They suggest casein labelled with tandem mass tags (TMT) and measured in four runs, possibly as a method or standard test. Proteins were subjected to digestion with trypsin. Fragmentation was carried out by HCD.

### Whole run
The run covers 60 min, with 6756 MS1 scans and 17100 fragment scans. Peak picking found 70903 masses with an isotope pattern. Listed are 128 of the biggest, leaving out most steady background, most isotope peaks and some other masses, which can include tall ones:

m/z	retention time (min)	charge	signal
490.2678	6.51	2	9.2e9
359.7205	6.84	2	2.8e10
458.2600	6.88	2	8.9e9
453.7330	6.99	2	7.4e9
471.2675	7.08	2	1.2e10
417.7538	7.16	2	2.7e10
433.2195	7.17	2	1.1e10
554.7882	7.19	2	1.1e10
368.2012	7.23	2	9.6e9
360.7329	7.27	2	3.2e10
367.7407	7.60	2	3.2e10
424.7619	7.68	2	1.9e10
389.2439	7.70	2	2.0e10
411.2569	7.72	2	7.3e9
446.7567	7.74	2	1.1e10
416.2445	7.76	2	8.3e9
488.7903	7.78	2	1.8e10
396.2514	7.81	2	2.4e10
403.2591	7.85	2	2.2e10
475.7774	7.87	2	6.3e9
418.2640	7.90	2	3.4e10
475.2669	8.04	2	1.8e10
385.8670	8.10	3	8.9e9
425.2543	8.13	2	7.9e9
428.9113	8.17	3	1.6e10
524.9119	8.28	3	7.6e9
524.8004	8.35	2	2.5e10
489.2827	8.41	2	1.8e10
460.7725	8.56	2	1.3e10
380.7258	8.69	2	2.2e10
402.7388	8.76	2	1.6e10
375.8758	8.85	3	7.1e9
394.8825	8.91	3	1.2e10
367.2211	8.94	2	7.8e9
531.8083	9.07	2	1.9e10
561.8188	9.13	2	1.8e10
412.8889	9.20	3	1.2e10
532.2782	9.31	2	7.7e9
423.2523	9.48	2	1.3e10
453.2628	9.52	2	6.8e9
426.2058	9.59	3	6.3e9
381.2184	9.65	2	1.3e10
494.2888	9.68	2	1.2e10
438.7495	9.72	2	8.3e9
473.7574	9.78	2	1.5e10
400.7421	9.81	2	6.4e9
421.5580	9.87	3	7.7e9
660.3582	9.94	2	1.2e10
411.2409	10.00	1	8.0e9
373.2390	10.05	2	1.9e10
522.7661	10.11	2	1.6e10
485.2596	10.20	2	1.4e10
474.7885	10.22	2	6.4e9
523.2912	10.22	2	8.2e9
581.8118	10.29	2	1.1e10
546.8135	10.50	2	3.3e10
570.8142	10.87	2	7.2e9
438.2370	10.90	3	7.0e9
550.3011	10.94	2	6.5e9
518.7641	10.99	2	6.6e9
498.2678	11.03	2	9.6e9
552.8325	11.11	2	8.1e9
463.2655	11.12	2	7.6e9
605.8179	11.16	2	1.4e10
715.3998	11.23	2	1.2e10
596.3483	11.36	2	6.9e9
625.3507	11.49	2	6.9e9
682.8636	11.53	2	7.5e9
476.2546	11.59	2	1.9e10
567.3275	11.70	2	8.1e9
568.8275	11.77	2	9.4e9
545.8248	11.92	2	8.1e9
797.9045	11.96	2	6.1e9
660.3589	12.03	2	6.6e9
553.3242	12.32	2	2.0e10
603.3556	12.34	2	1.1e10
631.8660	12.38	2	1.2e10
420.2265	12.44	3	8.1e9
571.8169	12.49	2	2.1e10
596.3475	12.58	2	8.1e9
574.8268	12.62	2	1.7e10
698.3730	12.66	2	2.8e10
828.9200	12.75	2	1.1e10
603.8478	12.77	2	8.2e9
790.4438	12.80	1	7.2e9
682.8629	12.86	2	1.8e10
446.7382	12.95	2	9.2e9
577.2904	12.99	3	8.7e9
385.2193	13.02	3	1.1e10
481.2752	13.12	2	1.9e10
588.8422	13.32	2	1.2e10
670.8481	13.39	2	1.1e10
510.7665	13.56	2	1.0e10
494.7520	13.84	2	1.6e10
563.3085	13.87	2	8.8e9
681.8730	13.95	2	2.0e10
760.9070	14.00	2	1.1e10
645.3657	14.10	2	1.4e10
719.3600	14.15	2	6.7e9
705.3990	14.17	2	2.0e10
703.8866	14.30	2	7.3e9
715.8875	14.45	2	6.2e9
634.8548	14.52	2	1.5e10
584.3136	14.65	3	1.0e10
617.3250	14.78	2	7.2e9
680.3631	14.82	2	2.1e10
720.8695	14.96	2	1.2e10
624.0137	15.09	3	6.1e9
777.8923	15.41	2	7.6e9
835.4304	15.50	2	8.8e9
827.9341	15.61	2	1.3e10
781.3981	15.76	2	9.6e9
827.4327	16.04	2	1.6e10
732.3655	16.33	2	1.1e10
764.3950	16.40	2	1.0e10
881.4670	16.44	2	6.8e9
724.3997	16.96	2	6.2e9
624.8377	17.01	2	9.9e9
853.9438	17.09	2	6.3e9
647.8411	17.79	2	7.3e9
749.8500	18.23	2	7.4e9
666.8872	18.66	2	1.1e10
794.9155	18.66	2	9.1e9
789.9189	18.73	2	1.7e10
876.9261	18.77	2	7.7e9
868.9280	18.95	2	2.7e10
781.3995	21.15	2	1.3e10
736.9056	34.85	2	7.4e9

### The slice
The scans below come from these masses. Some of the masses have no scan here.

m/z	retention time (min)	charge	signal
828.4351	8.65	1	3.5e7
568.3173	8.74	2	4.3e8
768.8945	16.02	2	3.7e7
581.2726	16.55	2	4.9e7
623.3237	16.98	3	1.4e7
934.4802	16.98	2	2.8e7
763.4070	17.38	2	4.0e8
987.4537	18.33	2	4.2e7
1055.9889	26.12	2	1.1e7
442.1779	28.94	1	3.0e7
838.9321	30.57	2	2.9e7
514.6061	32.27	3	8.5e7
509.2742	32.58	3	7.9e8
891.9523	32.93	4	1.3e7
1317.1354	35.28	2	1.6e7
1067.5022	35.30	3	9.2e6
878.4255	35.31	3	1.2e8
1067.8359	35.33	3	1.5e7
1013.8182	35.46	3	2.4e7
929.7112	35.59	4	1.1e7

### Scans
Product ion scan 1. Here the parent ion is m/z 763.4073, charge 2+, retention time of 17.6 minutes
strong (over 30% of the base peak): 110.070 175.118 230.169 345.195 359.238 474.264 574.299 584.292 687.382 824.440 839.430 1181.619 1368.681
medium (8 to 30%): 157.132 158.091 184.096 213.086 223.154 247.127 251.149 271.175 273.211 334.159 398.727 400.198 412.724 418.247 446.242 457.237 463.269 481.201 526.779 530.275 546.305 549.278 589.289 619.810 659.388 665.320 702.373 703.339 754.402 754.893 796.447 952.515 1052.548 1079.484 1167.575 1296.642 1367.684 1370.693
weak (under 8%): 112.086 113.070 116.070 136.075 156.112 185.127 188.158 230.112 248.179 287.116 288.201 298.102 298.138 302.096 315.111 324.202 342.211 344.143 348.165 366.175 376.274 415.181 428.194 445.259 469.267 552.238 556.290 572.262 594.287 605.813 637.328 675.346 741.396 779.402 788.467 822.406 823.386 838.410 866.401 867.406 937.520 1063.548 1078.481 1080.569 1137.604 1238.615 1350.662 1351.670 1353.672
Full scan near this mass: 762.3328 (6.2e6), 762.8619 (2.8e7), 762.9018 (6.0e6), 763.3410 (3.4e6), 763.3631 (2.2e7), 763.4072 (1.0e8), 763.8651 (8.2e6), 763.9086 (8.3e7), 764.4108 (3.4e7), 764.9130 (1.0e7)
Candidate peptides:
1. [TMT6plex]-DTQLHLDDALR	0.35
2. [TMT6plex]-DTQIHLDDALR	0.30
3. [TMT6plex]-DTQLHLDDAIR	0.30
The I/L forms fit the peaks equally well.
Fragment annotation (best match):
  359.238 y3
  175.118 y1
  574.299 b3
  687.382 b4
  474.264 y4
  584.292 b8 2+
  110.070 imm H
  1181.619 y10
  345.195 b1
  230.169 whole tag
  839.430 y7
  824.440 b5
  412.724 b5 2+
  1167.575 b8
  659.388 a4
  526.779 b7 2+
  546.305 a3
  952.515 y8
  446.242 b2
  702.373 y6
  158.091 y1-NH3
  619.810 b9 2+
  1052.548 b7
  251.149 internal-LH
  796.447 a5
  589.289 y5
  481.201 internal-HLDD
  271.175 y2-NH3
  418.247 a2
  754.402 prec-H2O 2+
  157.132 internal-AL-CO
  754.893 prec-NH3 2+
  223.154 internal-LH-CO
  457.237 y4-NH3
  937.520 b6
  1080.569 y9
  112.086 imm R-NH3
  1063.548 y9-NH3
  288.201 y2
  1238.615 b9
  469.267 b6 2+
  302.096 internal-DDA
  230.112 internal-TQ
  366.175 internal-HLD
  556.290 b3-H2O
  344.143 internal-LDD
  822.406 y7-NH3
  572.262 y5-NH3
  342.211 y3-NH3
  185.127 internal-AL
  415.181 internal-LDDA

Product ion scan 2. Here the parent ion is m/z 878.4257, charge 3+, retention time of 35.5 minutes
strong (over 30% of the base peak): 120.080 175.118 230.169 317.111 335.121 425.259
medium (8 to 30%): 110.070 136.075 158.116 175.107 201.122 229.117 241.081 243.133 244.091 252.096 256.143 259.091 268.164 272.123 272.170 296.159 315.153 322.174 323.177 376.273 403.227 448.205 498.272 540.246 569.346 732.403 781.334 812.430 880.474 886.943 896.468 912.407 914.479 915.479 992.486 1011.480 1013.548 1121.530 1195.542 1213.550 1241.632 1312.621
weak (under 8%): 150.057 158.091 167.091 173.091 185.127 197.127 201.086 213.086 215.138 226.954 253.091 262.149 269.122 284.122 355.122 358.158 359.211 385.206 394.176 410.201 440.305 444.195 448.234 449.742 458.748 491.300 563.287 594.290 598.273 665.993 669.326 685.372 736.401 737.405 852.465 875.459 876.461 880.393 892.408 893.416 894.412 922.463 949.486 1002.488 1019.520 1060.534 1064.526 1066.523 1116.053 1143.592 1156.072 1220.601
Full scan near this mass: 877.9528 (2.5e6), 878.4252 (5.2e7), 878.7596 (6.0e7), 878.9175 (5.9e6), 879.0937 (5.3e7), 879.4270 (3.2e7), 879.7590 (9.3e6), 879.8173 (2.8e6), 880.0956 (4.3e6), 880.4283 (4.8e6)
Candidate peptides:
1. [TMT6plex]-PLEDQTVEEEATAVLEC[Carbamidomethyl]EVSR	0.55
2. something else	0.45
Fragment annotation:
  175.118 y1
  230.169 whole tag
  569.346 b3
  812.430 b5
  440.305 b2
  893.416 y7 M+1
  158.091 y1-NH3
  892.408 y7
  262.149 y2

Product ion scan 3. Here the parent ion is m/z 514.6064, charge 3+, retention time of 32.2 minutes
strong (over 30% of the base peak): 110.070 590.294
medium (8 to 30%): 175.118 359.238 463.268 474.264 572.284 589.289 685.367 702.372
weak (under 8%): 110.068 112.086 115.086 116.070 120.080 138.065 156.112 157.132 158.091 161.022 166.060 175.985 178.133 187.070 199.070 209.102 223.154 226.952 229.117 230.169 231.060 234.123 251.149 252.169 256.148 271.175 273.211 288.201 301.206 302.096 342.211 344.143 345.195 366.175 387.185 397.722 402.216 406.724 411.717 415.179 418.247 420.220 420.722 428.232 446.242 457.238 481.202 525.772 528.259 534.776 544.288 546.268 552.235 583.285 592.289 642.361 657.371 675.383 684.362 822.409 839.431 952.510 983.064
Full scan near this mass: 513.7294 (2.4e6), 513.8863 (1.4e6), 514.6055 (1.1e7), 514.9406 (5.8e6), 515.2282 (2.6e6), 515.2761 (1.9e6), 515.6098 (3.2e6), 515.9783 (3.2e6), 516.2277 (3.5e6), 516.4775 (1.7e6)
Candidate peptides: no peptide assigned

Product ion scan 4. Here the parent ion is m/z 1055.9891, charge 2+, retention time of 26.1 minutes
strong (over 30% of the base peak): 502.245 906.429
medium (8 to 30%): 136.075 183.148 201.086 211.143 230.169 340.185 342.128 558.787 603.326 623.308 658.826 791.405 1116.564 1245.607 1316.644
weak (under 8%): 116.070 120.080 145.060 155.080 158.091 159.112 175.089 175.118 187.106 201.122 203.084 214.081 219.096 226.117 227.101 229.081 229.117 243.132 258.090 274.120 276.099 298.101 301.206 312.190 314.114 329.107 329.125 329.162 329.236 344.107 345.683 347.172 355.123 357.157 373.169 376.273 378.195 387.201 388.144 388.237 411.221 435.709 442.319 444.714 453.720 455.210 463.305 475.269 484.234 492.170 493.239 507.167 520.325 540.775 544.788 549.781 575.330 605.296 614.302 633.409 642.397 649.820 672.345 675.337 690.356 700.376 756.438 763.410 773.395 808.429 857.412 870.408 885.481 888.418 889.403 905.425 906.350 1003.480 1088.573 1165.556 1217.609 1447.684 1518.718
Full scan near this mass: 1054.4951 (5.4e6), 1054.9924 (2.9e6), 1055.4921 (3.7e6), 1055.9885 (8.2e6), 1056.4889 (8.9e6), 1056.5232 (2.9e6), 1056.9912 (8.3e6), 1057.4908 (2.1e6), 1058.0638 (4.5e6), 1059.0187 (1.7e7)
Candidate peptides:
1. [TMT6plex]-ASSQSTDPLEAMAMGSVEA	0.99
Fragment annotation:
  906.429 b7
  340.185 internal-PLE
  1245.607 b10
  1316.644 b11
  603.326 b4
  230.169 whole tag
  791.405 b6
  1116.564 b9
  201.086 y2-H2O
  411.221 internal-PLEA
  690.356 b5
  888.418 b7-H2O
  258.090 internal-MGS-H2O
  1447.684 b12
  388.237 b2
  773.395 b6-H2O
  1217.609 a10
  475.269 b3
  1003.480 b8
  301.206 b1
  1088.573 a9
  672.345 b5-H2O
  455.210 internal-DPLE
  575.330 a4
  1518.718 b13
  763.410 a6
  373.169 internal-GSVE
  219.096 y2
  889.403 b7-NH3
  276.099 internal-MGS
  274.120 internal-AMA

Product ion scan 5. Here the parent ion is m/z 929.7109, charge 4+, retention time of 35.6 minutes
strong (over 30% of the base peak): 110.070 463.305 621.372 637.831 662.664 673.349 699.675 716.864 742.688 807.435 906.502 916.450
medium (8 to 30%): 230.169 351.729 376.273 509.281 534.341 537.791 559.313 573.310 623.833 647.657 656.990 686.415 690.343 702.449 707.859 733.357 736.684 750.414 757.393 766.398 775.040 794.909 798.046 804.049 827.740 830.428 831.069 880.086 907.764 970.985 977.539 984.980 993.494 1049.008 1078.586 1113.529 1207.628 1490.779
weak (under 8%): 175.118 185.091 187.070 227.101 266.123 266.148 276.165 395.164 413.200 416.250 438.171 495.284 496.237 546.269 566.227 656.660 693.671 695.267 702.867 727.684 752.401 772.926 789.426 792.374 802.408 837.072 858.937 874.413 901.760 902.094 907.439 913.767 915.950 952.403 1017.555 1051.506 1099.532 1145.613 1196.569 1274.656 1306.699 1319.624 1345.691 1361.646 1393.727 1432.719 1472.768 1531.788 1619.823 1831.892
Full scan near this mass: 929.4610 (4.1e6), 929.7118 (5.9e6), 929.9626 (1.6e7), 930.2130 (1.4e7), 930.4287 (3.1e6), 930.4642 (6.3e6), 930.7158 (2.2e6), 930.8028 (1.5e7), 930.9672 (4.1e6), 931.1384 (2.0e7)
Candidate peptides:
1. [TMT6plex]-K[TMT6plex]DEGEGAEASVGAGDHQEPSVETAVGESASK[TMT6plex]	0.99
Fragment annotation:
  807.435 y6
  742.688 b18 3+
  916.450 b15 2+
  110.070 imm H
  637.831 b8 2+
  621.372 y4
  716.864 b10 2+
  699.675 b17 3+
  673.349 b9 2+
  463.305 y2
  906.502 y7
  1113.529 b18 2+
  1490.779 y13
  707.859 b10-H2O 2+
  230.169 whole tag
  794.909 b12 2+
  534.341 y3
  656.990 b16 3+
  351.729 b2 2+
  376.273 y1
  977.539 y8
  573.310 b7 2+
  757.393 b11-H2O 2+
  1078.586 y9
  750.414 y5
  984.980 b16 2+
  1049.008 b17 2+
  766.398 b11 2+
  1207.628 y10
  880.086 b22 3+
  509.281 b5 2+
  830.428 b13 2+
  537.791 b6 2+
  804.049 b20 3+
  702.449 b2
  775.040 b19 3+
  416.250 b3 2+
  1274.656 b8
  1432.719 b10
  858.937 b14 2+
  1017.555 b5
  266.123 internal-HQ
  413.200 internal-EPSV
  789.426 y6-H2O
  1345.691 b9
  1319.624 b22 2+
  1831.892 b15
  907.439 b15-H2O 2+
  837.072 b21 3+
  438.171 internal-GDHQ
  1531.788 b11
  1145.613 b7
  1393.727 y12
  185.091 internal-PS
  395.164 internal-HQE
  913.767 b23 3+
  1472.768 y13-H2O
  1619.823 y14
  227.101 internal-EP
  1196.569 b20-H2O 2+
  1361.646 b23-NH3 2+
  187.070 internal-EG
  1306.699 y11

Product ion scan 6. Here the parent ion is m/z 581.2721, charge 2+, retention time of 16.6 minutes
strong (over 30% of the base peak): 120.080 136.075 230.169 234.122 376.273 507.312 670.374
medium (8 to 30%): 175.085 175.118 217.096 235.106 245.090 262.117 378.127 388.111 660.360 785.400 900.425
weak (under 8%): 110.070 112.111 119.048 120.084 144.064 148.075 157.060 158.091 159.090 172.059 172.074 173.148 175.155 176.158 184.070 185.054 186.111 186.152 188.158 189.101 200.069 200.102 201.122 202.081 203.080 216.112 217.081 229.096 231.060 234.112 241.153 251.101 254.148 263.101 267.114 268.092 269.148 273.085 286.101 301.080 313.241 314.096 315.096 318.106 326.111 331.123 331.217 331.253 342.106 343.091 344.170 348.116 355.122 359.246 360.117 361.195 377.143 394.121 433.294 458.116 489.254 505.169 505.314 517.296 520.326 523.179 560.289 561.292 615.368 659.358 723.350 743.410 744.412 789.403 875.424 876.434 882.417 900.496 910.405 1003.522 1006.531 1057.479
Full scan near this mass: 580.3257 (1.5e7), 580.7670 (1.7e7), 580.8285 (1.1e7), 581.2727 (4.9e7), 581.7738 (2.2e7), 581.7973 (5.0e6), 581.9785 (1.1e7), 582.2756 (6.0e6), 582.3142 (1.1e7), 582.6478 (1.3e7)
Candidate peptides:
1. NFDDYMK[TMT6plex]	0.95
Fragment annotation:
  120.080 imm F
  234.122 a2
  376.273 y1
  507.312 y2
  670.374 y3
  230.169 whole tag
  136.075 imm Y
  900.425 y5
  245.090 b2-NH3
  785.400 y4
  262.117 b2
  378.127 internal-FDD
  235.106 internal-FD-CO
  263.101 internal-FD
  360.117 b3-NH3
  377.143 b3
  882.417 y5-H2O
  359.246 y1-NH3
  231.060 internal-DD
  394.121 internal-DDY

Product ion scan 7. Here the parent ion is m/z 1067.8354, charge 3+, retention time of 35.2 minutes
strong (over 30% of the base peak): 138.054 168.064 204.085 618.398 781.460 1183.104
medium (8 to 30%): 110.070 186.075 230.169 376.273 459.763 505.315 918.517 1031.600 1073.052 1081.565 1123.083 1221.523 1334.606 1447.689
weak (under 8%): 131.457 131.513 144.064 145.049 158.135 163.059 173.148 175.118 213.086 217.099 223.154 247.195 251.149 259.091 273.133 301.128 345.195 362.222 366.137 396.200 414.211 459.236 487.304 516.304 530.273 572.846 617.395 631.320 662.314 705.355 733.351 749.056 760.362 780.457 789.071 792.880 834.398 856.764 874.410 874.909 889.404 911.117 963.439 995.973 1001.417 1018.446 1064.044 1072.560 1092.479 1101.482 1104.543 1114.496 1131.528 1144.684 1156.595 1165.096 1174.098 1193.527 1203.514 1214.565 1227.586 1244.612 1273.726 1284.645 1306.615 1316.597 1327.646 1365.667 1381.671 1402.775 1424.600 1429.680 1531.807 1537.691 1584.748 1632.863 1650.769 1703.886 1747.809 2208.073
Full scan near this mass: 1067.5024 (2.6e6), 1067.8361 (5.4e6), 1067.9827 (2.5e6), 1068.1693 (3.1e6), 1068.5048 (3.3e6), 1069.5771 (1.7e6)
Candidate peptides:
1. [TMT6plex]-DNATEEEILHYLEK[TMT6plex] with an N-glycan of about 1038 Da, composition not settled, taking the precursor as the M+1 isotope peak	0.90
Fragment annotation:
  138.054 ox HexNAc fragment
  204.085 ox HexNAc
  1183.104 Y1 2+
  781.460 y4
  168.064 ox HexNAc-2H2O
  618.398 y3
  918.517 y5
  110.070 imm H
  376.273 y1
  505.315 y2
  186.075 ox HexNAc-H2O
  1081.565 Y0 2+
  230.169 whole tag
  1031.600 y6
  459.763 y5 2+
  345.195 b1
  789.071 Y1 3+
  144.064 ox HexNAc fragment
  1018.446 b7
  301.128 internal-HY
  1284.645 Y2 2+
  1244.612 b9
  1131.528 b8
  856.764 Y2 3+
  1144.684 y7
  251.149 internal-LH
  1227.586 b9-NH3
  366.137 ox HexHexNAc
  1273.726 y8
  1402.775 y9
  1001.417 b7-NH3
  889.404 b6
  414.211 internal-LHY
  273.133 internal-HY-CO
  1114.496 b8-NH3
  1381.671 b10
  1365.667 Y3 2+
  1632.863 y11
  487.304 y2-H2O
  530.273 b3
  1703.886 y12
  516.304 y6 2+
  760.362 b5
  1531.807 y10
  223.154 internal-LH-CO
  631.320 b4
  572.846 y7 2+
  459.236 b2
  259.091 internal-EE

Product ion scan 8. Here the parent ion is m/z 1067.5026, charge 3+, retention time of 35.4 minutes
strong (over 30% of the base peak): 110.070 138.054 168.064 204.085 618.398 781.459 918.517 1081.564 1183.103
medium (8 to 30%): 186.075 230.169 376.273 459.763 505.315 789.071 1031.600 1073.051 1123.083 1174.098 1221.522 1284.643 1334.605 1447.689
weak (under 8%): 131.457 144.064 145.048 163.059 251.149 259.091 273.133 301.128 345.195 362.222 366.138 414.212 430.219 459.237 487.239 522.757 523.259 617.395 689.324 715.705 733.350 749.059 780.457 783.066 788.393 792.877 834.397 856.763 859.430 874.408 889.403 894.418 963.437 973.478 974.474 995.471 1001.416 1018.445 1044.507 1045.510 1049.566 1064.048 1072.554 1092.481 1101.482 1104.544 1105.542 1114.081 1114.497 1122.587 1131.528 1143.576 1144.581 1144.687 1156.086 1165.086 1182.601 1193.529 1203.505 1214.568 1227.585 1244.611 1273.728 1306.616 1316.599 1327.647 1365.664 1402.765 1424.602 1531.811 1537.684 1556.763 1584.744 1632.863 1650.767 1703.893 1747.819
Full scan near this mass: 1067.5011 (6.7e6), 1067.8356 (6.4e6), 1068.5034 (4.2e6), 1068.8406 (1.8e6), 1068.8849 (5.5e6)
Candidate peptides:
1. [TMT6plex]-DNATEEEILHYLEK[TMT6plex] with an N-glycan of about 1038 Da, composition not settled	0.90
Fragment annotation:
  1183.103 Y1 2+
  138.054 ox HexNAc fragment
  781.459 y4
  204.085 ox HexNAc
  618.398 y3
  168.064 ox HexNAc-2H2O
  918.517 y5
  1081.564 Y0 2+
  110.070 imm H
  376.273 y1
  505.315 y2
  186.075 ox HexNAc-H2O
  230.169 whole tag
  1031.600 y6
  789.071 Y1 3+
  459.763 y5 2+
  1284.643 Y2 2+
  856.763 Y2 3+
  1018.445 b7
  345.195 b1
  144.064 ox HexNAc fragment
  1144.687 y7
  1244.611 b9
  1131.528 b8
  301.128 internal-HY
  1402.765 y9
  1001.416 b7-NH3
  1273.728 y8
  273.133 internal-HY-CO
  1227.585 b9-NH3
  251.149 internal-LH
  889.403 b6
  366.138 ox HexHexNAc
  1365.664 Y3 2+
  1114.497 b8-NH3
  1703.893 y12
  1531.811 y10
  1632.863 y11
  259.091 internal-EE
  414.212 internal-LHY
  459.237 b2

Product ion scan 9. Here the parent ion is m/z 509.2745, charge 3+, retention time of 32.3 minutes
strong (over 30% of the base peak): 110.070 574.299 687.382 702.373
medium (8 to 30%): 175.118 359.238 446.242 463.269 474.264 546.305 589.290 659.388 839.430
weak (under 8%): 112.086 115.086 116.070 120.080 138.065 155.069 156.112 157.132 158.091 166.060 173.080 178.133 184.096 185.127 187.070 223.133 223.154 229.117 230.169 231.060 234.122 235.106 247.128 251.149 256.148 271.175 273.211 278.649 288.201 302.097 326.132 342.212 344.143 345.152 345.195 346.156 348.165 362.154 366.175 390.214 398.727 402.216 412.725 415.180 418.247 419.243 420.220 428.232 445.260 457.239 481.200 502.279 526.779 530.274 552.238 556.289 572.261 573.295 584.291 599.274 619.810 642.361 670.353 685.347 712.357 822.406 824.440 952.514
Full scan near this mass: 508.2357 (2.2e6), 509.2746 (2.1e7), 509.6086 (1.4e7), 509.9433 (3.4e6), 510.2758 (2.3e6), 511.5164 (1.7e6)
Candidate peptides:
1. [TMT6plex]-DTQLHLDDALR	0.35
2. [TMT6plex]-DTQIHLDDALR	0.30
3. [TMT6plex]-DTQLHLDDAIR	0.30
The I/L forms fit the peaks equally well.
Fragment annotation (best match):
  110.070 imm H
  574.299 b3
  687.382 b4
  702.373 y6
  175.118 y1
  589.290 y5
  359.238 y3
  474.264 y4
  659.388 a4
  446.242 b2
  546.305 a3
  839.430 y7
  223.154 internal-LH-CO
  345.195 b1
  584.291 b8 2+
  344.143 internal-LDD
  412.725 b5 2+
  158.091 y1-NH3
  420.220 y7 2+
  251.149 internal-LH
  302.097 internal-DDA
  271.175 y2-NH3
  418.247 a2
  556.289 b3-H2O
  526.779 b7 2+
  230.169 whole tag
  415.180 internal-LDDA
  481.200 internal-HLDD
  952.514 y8
  112.086 imm R-NH3
  157.132 internal-AL-CO
  428.232 b2-H2O
  231.060 internal-DD
  572.261 y5-NH3
  457.239 y4-NH3
  342.212 y3-NH3
  685.347 y6-NH3
  670.353 b4-NH3
  288.201 y2
  229.117 internal-LD
  824.440 b5
  619.810 b9 2+
  185.127 internal-AL
  187.070 internal-DA
  366.175 internal-HLD
  822.406 y7-NH3

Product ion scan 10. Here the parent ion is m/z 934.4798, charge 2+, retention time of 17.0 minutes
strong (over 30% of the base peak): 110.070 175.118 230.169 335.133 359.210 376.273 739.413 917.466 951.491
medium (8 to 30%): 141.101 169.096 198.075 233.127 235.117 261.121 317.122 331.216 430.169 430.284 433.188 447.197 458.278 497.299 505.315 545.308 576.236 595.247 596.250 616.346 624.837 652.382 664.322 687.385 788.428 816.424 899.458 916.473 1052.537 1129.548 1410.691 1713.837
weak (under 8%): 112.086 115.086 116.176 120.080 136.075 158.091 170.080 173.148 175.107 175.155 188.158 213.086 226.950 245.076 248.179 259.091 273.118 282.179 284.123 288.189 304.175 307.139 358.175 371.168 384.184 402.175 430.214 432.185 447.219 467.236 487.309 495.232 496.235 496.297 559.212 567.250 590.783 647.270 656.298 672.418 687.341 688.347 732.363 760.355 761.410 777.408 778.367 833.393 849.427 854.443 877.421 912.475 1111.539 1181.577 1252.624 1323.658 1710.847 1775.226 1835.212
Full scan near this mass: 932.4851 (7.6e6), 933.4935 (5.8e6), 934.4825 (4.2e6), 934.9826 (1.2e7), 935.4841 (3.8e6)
Candidate peptides:
1. [TMT6plex]-EVSAAETPDSFEK[TMT6plex]	0.99
Fragment annotation:
  230.169 whole tag
  376.273 y1
  359.210 b1
  739.413 y4
  951.491 y6
  917.466 b7
  816.424 b6
  687.385 b5
  616.346 b4
  458.278 b2
  545.308 b3
  331.216 a1
  1052.537 y7
  430.284 a2
  788.428 a6
  1129.548 b9
  505.315 y2
  1410.691 y11
  652.382 y3
  899.458 b7-H2O
  1181.577 y8
  1111.539 b9-H2O
  1252.624 y9
  120.080 imm F
  1323.658 y10
  854.443 y5
  487.309 y2-H2O

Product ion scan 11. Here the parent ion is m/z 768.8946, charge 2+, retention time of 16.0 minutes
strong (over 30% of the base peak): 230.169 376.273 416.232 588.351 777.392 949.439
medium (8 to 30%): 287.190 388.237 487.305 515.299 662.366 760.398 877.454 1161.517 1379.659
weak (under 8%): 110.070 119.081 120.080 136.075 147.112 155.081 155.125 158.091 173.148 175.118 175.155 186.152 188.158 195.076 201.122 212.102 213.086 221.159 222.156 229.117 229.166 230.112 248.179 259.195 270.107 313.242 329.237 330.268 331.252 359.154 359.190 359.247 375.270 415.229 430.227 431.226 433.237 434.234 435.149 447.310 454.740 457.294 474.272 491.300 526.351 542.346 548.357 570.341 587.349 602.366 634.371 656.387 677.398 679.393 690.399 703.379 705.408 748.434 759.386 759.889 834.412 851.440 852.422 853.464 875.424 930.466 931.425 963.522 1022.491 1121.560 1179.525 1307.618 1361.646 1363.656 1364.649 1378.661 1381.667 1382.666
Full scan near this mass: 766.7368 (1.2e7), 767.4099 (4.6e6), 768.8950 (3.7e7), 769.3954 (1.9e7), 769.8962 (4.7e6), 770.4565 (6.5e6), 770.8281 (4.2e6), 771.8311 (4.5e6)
Candidate peptides:
1. [TMT6plex]-GEVFDGDPDK[TMT6plex]	0.99
Fragment annotation:
  588.351 y3
  949.439 b7
  230.169 whole tag
  376.273 y1
  777.392 b5
  416.232 b2
  515.299 b3
  388.237 a2
  760.398 y5
  487.305 a3
  1161.517 b9
  662.366 b4
  287.190 b1
  634.371 a4
  834.412 b6
  1022.491 y7
  491.300 y2
  875.424 y6
  259.195 a1
  120.080 imm F
  931.425 b7-H2O
  1121.560 y8
  213.086 internal-DP
  703.379 y4
  474.272 y2-NH3
  570.341 y3-H2O
  759.889 prec-H2O 2+
  359.247 y1-NH3
  201.122 internal-EV-CO
  435.149 internal-FDGD
  229.117 internal-EV
  270.107 internal-GDP
  759.386 b5-H2O

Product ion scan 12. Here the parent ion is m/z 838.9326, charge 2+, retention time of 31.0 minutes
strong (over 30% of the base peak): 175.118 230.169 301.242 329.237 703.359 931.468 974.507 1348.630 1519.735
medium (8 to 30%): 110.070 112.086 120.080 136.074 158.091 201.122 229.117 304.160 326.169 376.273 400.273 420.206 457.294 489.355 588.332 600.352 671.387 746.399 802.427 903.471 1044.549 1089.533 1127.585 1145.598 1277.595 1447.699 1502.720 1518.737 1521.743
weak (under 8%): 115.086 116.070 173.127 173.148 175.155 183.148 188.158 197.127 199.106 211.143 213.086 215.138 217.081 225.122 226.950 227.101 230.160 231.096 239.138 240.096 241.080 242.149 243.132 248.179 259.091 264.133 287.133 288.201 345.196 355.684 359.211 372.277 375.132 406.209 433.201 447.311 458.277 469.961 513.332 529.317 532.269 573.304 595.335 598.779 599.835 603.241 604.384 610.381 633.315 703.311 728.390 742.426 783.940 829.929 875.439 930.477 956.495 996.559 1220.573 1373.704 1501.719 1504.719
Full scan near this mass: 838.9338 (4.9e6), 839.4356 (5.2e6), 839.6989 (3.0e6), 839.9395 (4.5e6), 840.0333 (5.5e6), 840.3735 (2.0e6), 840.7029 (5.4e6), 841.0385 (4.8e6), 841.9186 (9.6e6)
Candidate peptides:
1. [TMT6plex]-VAGMDVELTVEER	0.99
Fragment annotation:
  230.169 whole tag
  703.359 b5
  175.118 y1
  974.507 y8
  931.468 b7
  1348.630 y12
  329.237 b1
  301.242 a1
  304.160 y2
  746.399 y6
  400.273 b2
  802.427 b6
  1044.549 b8
  457.294 b3
  1127.585 b9-H2O
  1277.595 y11
  158.091 y1-NH3
  588.332 b4
  1145.598 b9
  1089.533 y9
  112.086 imm R-NH3
  229.117 internal-VE
  201.122 internal-TV
  903.471 a7
  875.439 y7
  241.080 internal-EE-H2O
  287.133 y2-NH3
  1220.573 y10
  532.269 y4
  633.315 y5
  215.138 internal-LT
  433.201 y3
  197.127 internal-LT-H2O
  829.929 prec-H2O 2+
  243.132 internal-EL
  225.122 internal-EL-H2O
  728.390 y6-H2O
  259.091 internal-EE
  375.132 internal-AGMD
  231.096 internal-EE-CO
  956.495 y8-H2O
  173.127 internal-TV-CO
  372.277 a2
  1373.704 b11

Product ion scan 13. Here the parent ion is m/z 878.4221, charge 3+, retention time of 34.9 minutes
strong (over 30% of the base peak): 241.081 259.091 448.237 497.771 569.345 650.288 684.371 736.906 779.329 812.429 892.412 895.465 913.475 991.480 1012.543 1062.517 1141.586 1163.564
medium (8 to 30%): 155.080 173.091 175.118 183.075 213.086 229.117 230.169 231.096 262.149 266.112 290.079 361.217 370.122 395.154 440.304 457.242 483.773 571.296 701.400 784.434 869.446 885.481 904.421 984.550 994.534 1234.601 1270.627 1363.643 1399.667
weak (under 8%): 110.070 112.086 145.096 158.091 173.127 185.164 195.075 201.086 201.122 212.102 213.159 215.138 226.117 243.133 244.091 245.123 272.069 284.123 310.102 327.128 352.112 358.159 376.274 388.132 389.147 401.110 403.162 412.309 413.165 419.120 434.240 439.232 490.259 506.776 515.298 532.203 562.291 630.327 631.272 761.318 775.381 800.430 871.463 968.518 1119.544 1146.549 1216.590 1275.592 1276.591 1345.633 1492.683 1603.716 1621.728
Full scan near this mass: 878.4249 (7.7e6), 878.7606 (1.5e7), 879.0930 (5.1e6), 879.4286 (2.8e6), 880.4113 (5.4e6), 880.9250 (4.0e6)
Candidate peptides:
1. [TMT6plex]-PLEDQTVEEEATAVLEC[Carbamidomethyl]EVSR	0.99
Fragment annotation:
  913.475 b6
  892.412 y7
  1012.543 b7
  895.465 b6-H2O
  991.480 y8
  812.429 b5
  684.371 b4
  779.329 y6
  1141.586 b8
  1062.517 y9
  259.091 internal-EE
  650.288 y5
  1163.564 y10
  569.345 b3
  241.081 internal-EE-H2O
  175.118 y1
  1270.627 b9
  440.304 b2
  1234.601 y11
  230.169 whole tag
  994.534 b7-H2O
  885.481 a6
  262.149 y2
  229.117 internal-VE
  290.079 internal-EC[Carbamidomethyl]
  173.091 internal-AT
  361.217 y3
  370.122 internal-EEE-H2O
  984.550 a7
  1363.643 y12
  1399.667 b10
  183.075 internal-EA-H2O
  784.434 a5
  155.080 internal-AT-H2O
  231.096 internal-EE-CO
  761.318 y6-H2O
  388.132 internal-EEE
  490.259 y4
  243.133 internal-LE
  201.122 internal-TV
  1621.728 y14
  389.147 internal-C[Carbamidomethyl]EV
  245.123 y2-NH3
  1492.683 y13
  201.086 internal-EA
  158.091 y1-NH3
  419.120 internal-EC[Carbamidomethyl]E
  173.127 internal-TV-CO
  1216.590 y11-H2O
  272.069 internal-EC[Carbamidomethyl]-H2O
  145.096 internal-AT-CO
  358.159 internal-LED
  532.203 internal-LEC[Carbamidomethyl]E
  403.162 internal-LEC[Carbamidomethyl]
  213.159 internal-VL
  401.110 internal-EC[Carbamidomethyl]E-H2O
  412.309 a2
  185.164 internal-VL-CO
  215.138 internal-LE-CO
  1603.716 y14-H2O
  1345.633 y12-H2O
  244.091 internal-DQ
  112.086 imm R-NH3

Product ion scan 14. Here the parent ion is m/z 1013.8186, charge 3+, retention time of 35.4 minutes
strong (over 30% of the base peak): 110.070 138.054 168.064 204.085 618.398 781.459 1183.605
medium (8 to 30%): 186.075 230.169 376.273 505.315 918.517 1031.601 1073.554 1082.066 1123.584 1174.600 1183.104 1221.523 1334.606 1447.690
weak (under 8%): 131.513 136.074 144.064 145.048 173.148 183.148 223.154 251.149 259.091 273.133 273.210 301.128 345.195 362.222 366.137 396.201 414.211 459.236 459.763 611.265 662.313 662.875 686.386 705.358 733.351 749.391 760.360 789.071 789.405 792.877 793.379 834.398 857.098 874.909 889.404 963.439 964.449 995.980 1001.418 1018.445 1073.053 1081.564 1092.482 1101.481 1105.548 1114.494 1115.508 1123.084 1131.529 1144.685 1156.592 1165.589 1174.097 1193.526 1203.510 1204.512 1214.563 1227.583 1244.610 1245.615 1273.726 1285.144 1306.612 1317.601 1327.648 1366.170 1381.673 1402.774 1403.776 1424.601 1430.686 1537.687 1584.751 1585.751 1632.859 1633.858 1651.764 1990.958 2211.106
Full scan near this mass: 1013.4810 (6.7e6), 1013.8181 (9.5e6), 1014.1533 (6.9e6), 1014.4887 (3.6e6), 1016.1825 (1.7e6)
Candidate peptides:
1. [TMT6plex]-DNATEEEILHYLEK[TMT6plex] carrying about 876 Da of N-glycan of unsettled composition, taking the precursor as the M+1 isotope peak	0.90
Fragment annotation:
  138.054 ox HexNAc fragment
  781.459 y4
  204.085 ox HexNAc
  168.064 ox HexNAc-2H2O
  618.398 y3
  110.070 imm H
  918.517 y5
  505.315 y2
  376.273 y1
  186.075 ox HexNAc-H2O
  230.169 whole tag
  1183.104 Y1 2+
  1031.601 y6
  459.763 y5 2+
  144.064 ox HexNAc fragment
  345.195 b1
  1081.564 Y0 2+
  1018.445 b7
  301.128 internal-HY
  1131.529 b8
  366.137 ox HexHexNAc
  273.133 internal-HY-CO
  251.149 internal-LH
  1245.615 b9 M+1
  1144.685 y7
  1244.610 b9
  1001.418 b7-NH3
  1227.583 b9-NH3
  889.404 b6
  1403.776 y9 M+1
  1273.726 y8
  414.211 internal-LHY
  223.154 internal-LH-CO
  459.236 b2
  760.360 b5
  136.074 imm Y
  1114.494 b8-NH3
  1633.858 y11 M+1
  259.091 internal-EE
  1402.774 y9
  1632.859 y11
  789.071 Y1 3+
  1381.673 b10

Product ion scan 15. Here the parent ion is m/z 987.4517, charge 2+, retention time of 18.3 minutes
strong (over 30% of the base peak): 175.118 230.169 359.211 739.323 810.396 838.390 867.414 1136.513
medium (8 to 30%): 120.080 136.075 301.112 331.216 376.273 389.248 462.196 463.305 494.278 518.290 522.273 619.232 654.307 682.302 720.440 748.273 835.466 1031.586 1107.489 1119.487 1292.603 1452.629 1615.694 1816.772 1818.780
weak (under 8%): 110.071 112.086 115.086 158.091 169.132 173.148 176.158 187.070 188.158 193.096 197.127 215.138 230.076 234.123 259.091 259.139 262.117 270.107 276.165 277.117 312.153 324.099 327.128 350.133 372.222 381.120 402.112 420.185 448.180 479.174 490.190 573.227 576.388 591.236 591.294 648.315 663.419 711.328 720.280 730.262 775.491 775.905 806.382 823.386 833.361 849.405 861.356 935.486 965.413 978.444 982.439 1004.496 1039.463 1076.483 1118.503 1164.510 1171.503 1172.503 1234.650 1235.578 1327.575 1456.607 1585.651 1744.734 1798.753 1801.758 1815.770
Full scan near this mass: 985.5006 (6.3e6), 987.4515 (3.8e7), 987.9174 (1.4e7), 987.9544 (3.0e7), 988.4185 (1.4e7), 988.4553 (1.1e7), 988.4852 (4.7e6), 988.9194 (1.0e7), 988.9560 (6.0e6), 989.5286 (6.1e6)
Candidate peptides:
1. [TMT6plex]-EYC[Carbamidomethyl]GVPGDGYEELTR	0.99
Fragment annotation:
  867.414 y7
  1136.513 y10
  838.390 b5
  739.323 b4
  230.169 whole tag
  810.396 y6
  359.211 b1
  175.118 y1
  331.216 a1
  682.302 b3
  1615.694 y14
  522.273 b2
  1107.489 b8
  136.075 imm Y
  518.290 y4
  389.248 y3
  654.307 a3
  1292.603 y12
  1452.629 y13
  619.232 internal-PGDGYE
  1119.487 y10-NH3
  494.278 a2
  259.139 y2-NH3
  270.107 internal-PGD
  1164.510 b9
  711.328 a4
  327.128 internal-PGDG
  158.091 y1-NH3
  1039.463 y9
  982.439 y8
  169.132 internal-VP-CO
  490.190 internal-PGDGY
  276.165 y2
  1235.578 y11
  230.076 internal-GDG
  1118.503 y10-H2O
  978.444 prec-H2O 2+
  259.091 internal-EE
  849.405 y7-H2O
  1585.651 b12
  479.174 internal-GYEE
  350.133 internal-GYE
  112.086 imm R-NH3
  372.222 y3-NH3
  965.413 y8-NH3
  215.138 internal-LT
  381.120 internal-YC[Carbamidomethyl]G
  1327.575 b10
  1456.607 b11
  197.127 internal-VP
  324.099 internal-YC[Carbamidomethyl]

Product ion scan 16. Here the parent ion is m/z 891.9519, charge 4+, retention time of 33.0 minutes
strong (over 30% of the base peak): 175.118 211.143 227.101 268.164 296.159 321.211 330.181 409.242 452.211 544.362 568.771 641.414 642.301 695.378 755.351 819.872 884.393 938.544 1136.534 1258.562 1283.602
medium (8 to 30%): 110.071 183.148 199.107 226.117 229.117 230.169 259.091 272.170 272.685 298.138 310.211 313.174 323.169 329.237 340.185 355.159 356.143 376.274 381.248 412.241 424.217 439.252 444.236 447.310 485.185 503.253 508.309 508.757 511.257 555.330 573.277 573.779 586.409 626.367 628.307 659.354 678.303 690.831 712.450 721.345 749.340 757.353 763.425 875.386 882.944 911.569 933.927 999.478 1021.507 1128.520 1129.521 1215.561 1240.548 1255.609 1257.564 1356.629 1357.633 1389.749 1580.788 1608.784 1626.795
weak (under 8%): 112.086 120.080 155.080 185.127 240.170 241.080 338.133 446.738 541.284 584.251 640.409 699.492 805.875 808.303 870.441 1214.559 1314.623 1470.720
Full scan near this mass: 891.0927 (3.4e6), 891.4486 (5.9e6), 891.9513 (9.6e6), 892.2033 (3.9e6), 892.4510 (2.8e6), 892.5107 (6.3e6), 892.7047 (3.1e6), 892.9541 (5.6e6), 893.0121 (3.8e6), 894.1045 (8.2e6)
Candidate peptides:
1. [TMT6plex]-VPEAHEEDFPEEEVPLVPPQEPEAPPAK[TMT6plex]	0.99
Fragment annotation:
  641.414 y4
  695.378 y11 2+
  884.393 b13 2+
  568.771 b8 2+
  1283.602 b9
  452.211 internal-PPQE
  938.544 y7
  819.872 b12 2+
  642.301 b9 2+
  227.101 internal-PE
  1136.534 b8
  544.362 y3
  321.211 y4 2+
  211.143 internal-PL
  755.351 b11 2+
  183.148 internal-PL-CO
  485.185 internal-PEEE
  376.274 y1
  230.169 whole tag
  712.450 y5
  356.143 internal-PEE
  355.159 internal-PQE
  323.169 internal-PPQ
  329.237 b1
  226.117 internal-PQ
  933.927 b14 2+
  110.071 imm H
  626.367 b4
  763.425 b5
  310.211 internal-VPL
  412.241 y6-H2O 2+
  229.117 internal-EV
  447.310 y2
  272.685 y3 2+
  298.138 internal-PEA
  875.386 b13-H2O 2+
  690.831 b10 2+
  1255.609 a9
  678.303 internal-PPQEPE
  439.252 internal-EVPL
  259.091 internal-EE
  199.107 internal-PE-CO
  555.330 b3
  1021.507 b7
  1389.749 y11
  511.257 b7 2+
  446.738 b6 2+
  120.080 imm F
  338.133 internal-PEE-H2O
  241.080 internal-EE-H2O
  584.251 internal-PEEEV

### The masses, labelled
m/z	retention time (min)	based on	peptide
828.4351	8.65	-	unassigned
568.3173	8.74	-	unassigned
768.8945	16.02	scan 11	[TMT6plex]-GEVFDGDPDK[TMT6plex]
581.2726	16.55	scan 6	NFDDYMK[TMT6plex]
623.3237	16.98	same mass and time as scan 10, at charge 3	[TMT6plex]-EVSAAETPDSFEK[TMT6plex]
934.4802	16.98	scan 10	[TMT6plex]-EVSAAETPDSFEK[TMT6plex]
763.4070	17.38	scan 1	[TMT6plex]-DTQLHLDDALR (I or L uncertain)
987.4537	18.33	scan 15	[TMT6plex]-EYC[Carbamidomethyl]GVPGDGYEELTR
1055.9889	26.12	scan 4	[TMT6plex]-ASSQSTDPLEAMAMGSVEA
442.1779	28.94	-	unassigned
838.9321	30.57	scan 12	[TMT6plex]-VAGMDVELTVEER
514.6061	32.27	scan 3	unassigned
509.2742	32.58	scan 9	[TMT6plex]-DTQLHLDDALR (I or L uncertain)
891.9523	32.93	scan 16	[TMT6plex]-VPEAHEEDFPEEEVPLVPPQEPEAPPAK[TMT6plex]
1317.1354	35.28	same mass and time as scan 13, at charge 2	[TMT6plex]-PLEDQTVEEEATAVLEC[Carbamidomethyl]EVSR
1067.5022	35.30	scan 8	[TMT6plex]-DNATEEEILHYLEK[TMT6plex] carrying about 1038 Da of N-glycan of unsettled composition
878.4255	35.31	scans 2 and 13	[TMT6plex]-PLEDQTVEEEATAVLEC[Carbamidomethyl]EVSR
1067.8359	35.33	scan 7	[TMT6plex]-DNATEEEILHYLEK[TMT6plex] with an N-glycan of about 1038 Da, composition not settled, taking the precursor as the M+1 isotope peak
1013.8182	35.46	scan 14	[TMT6plex]-DNATEEEILHYLEK[TMT6plex] plus an N-glycan near 876 Da; its composition is open, taking the precursor as the M+1 isotope peak
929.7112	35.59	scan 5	[TMT6plex]-K[TMT6plex]DEGEGAEASVGAGDHQEPSVETAVGESASK[TMT6plex]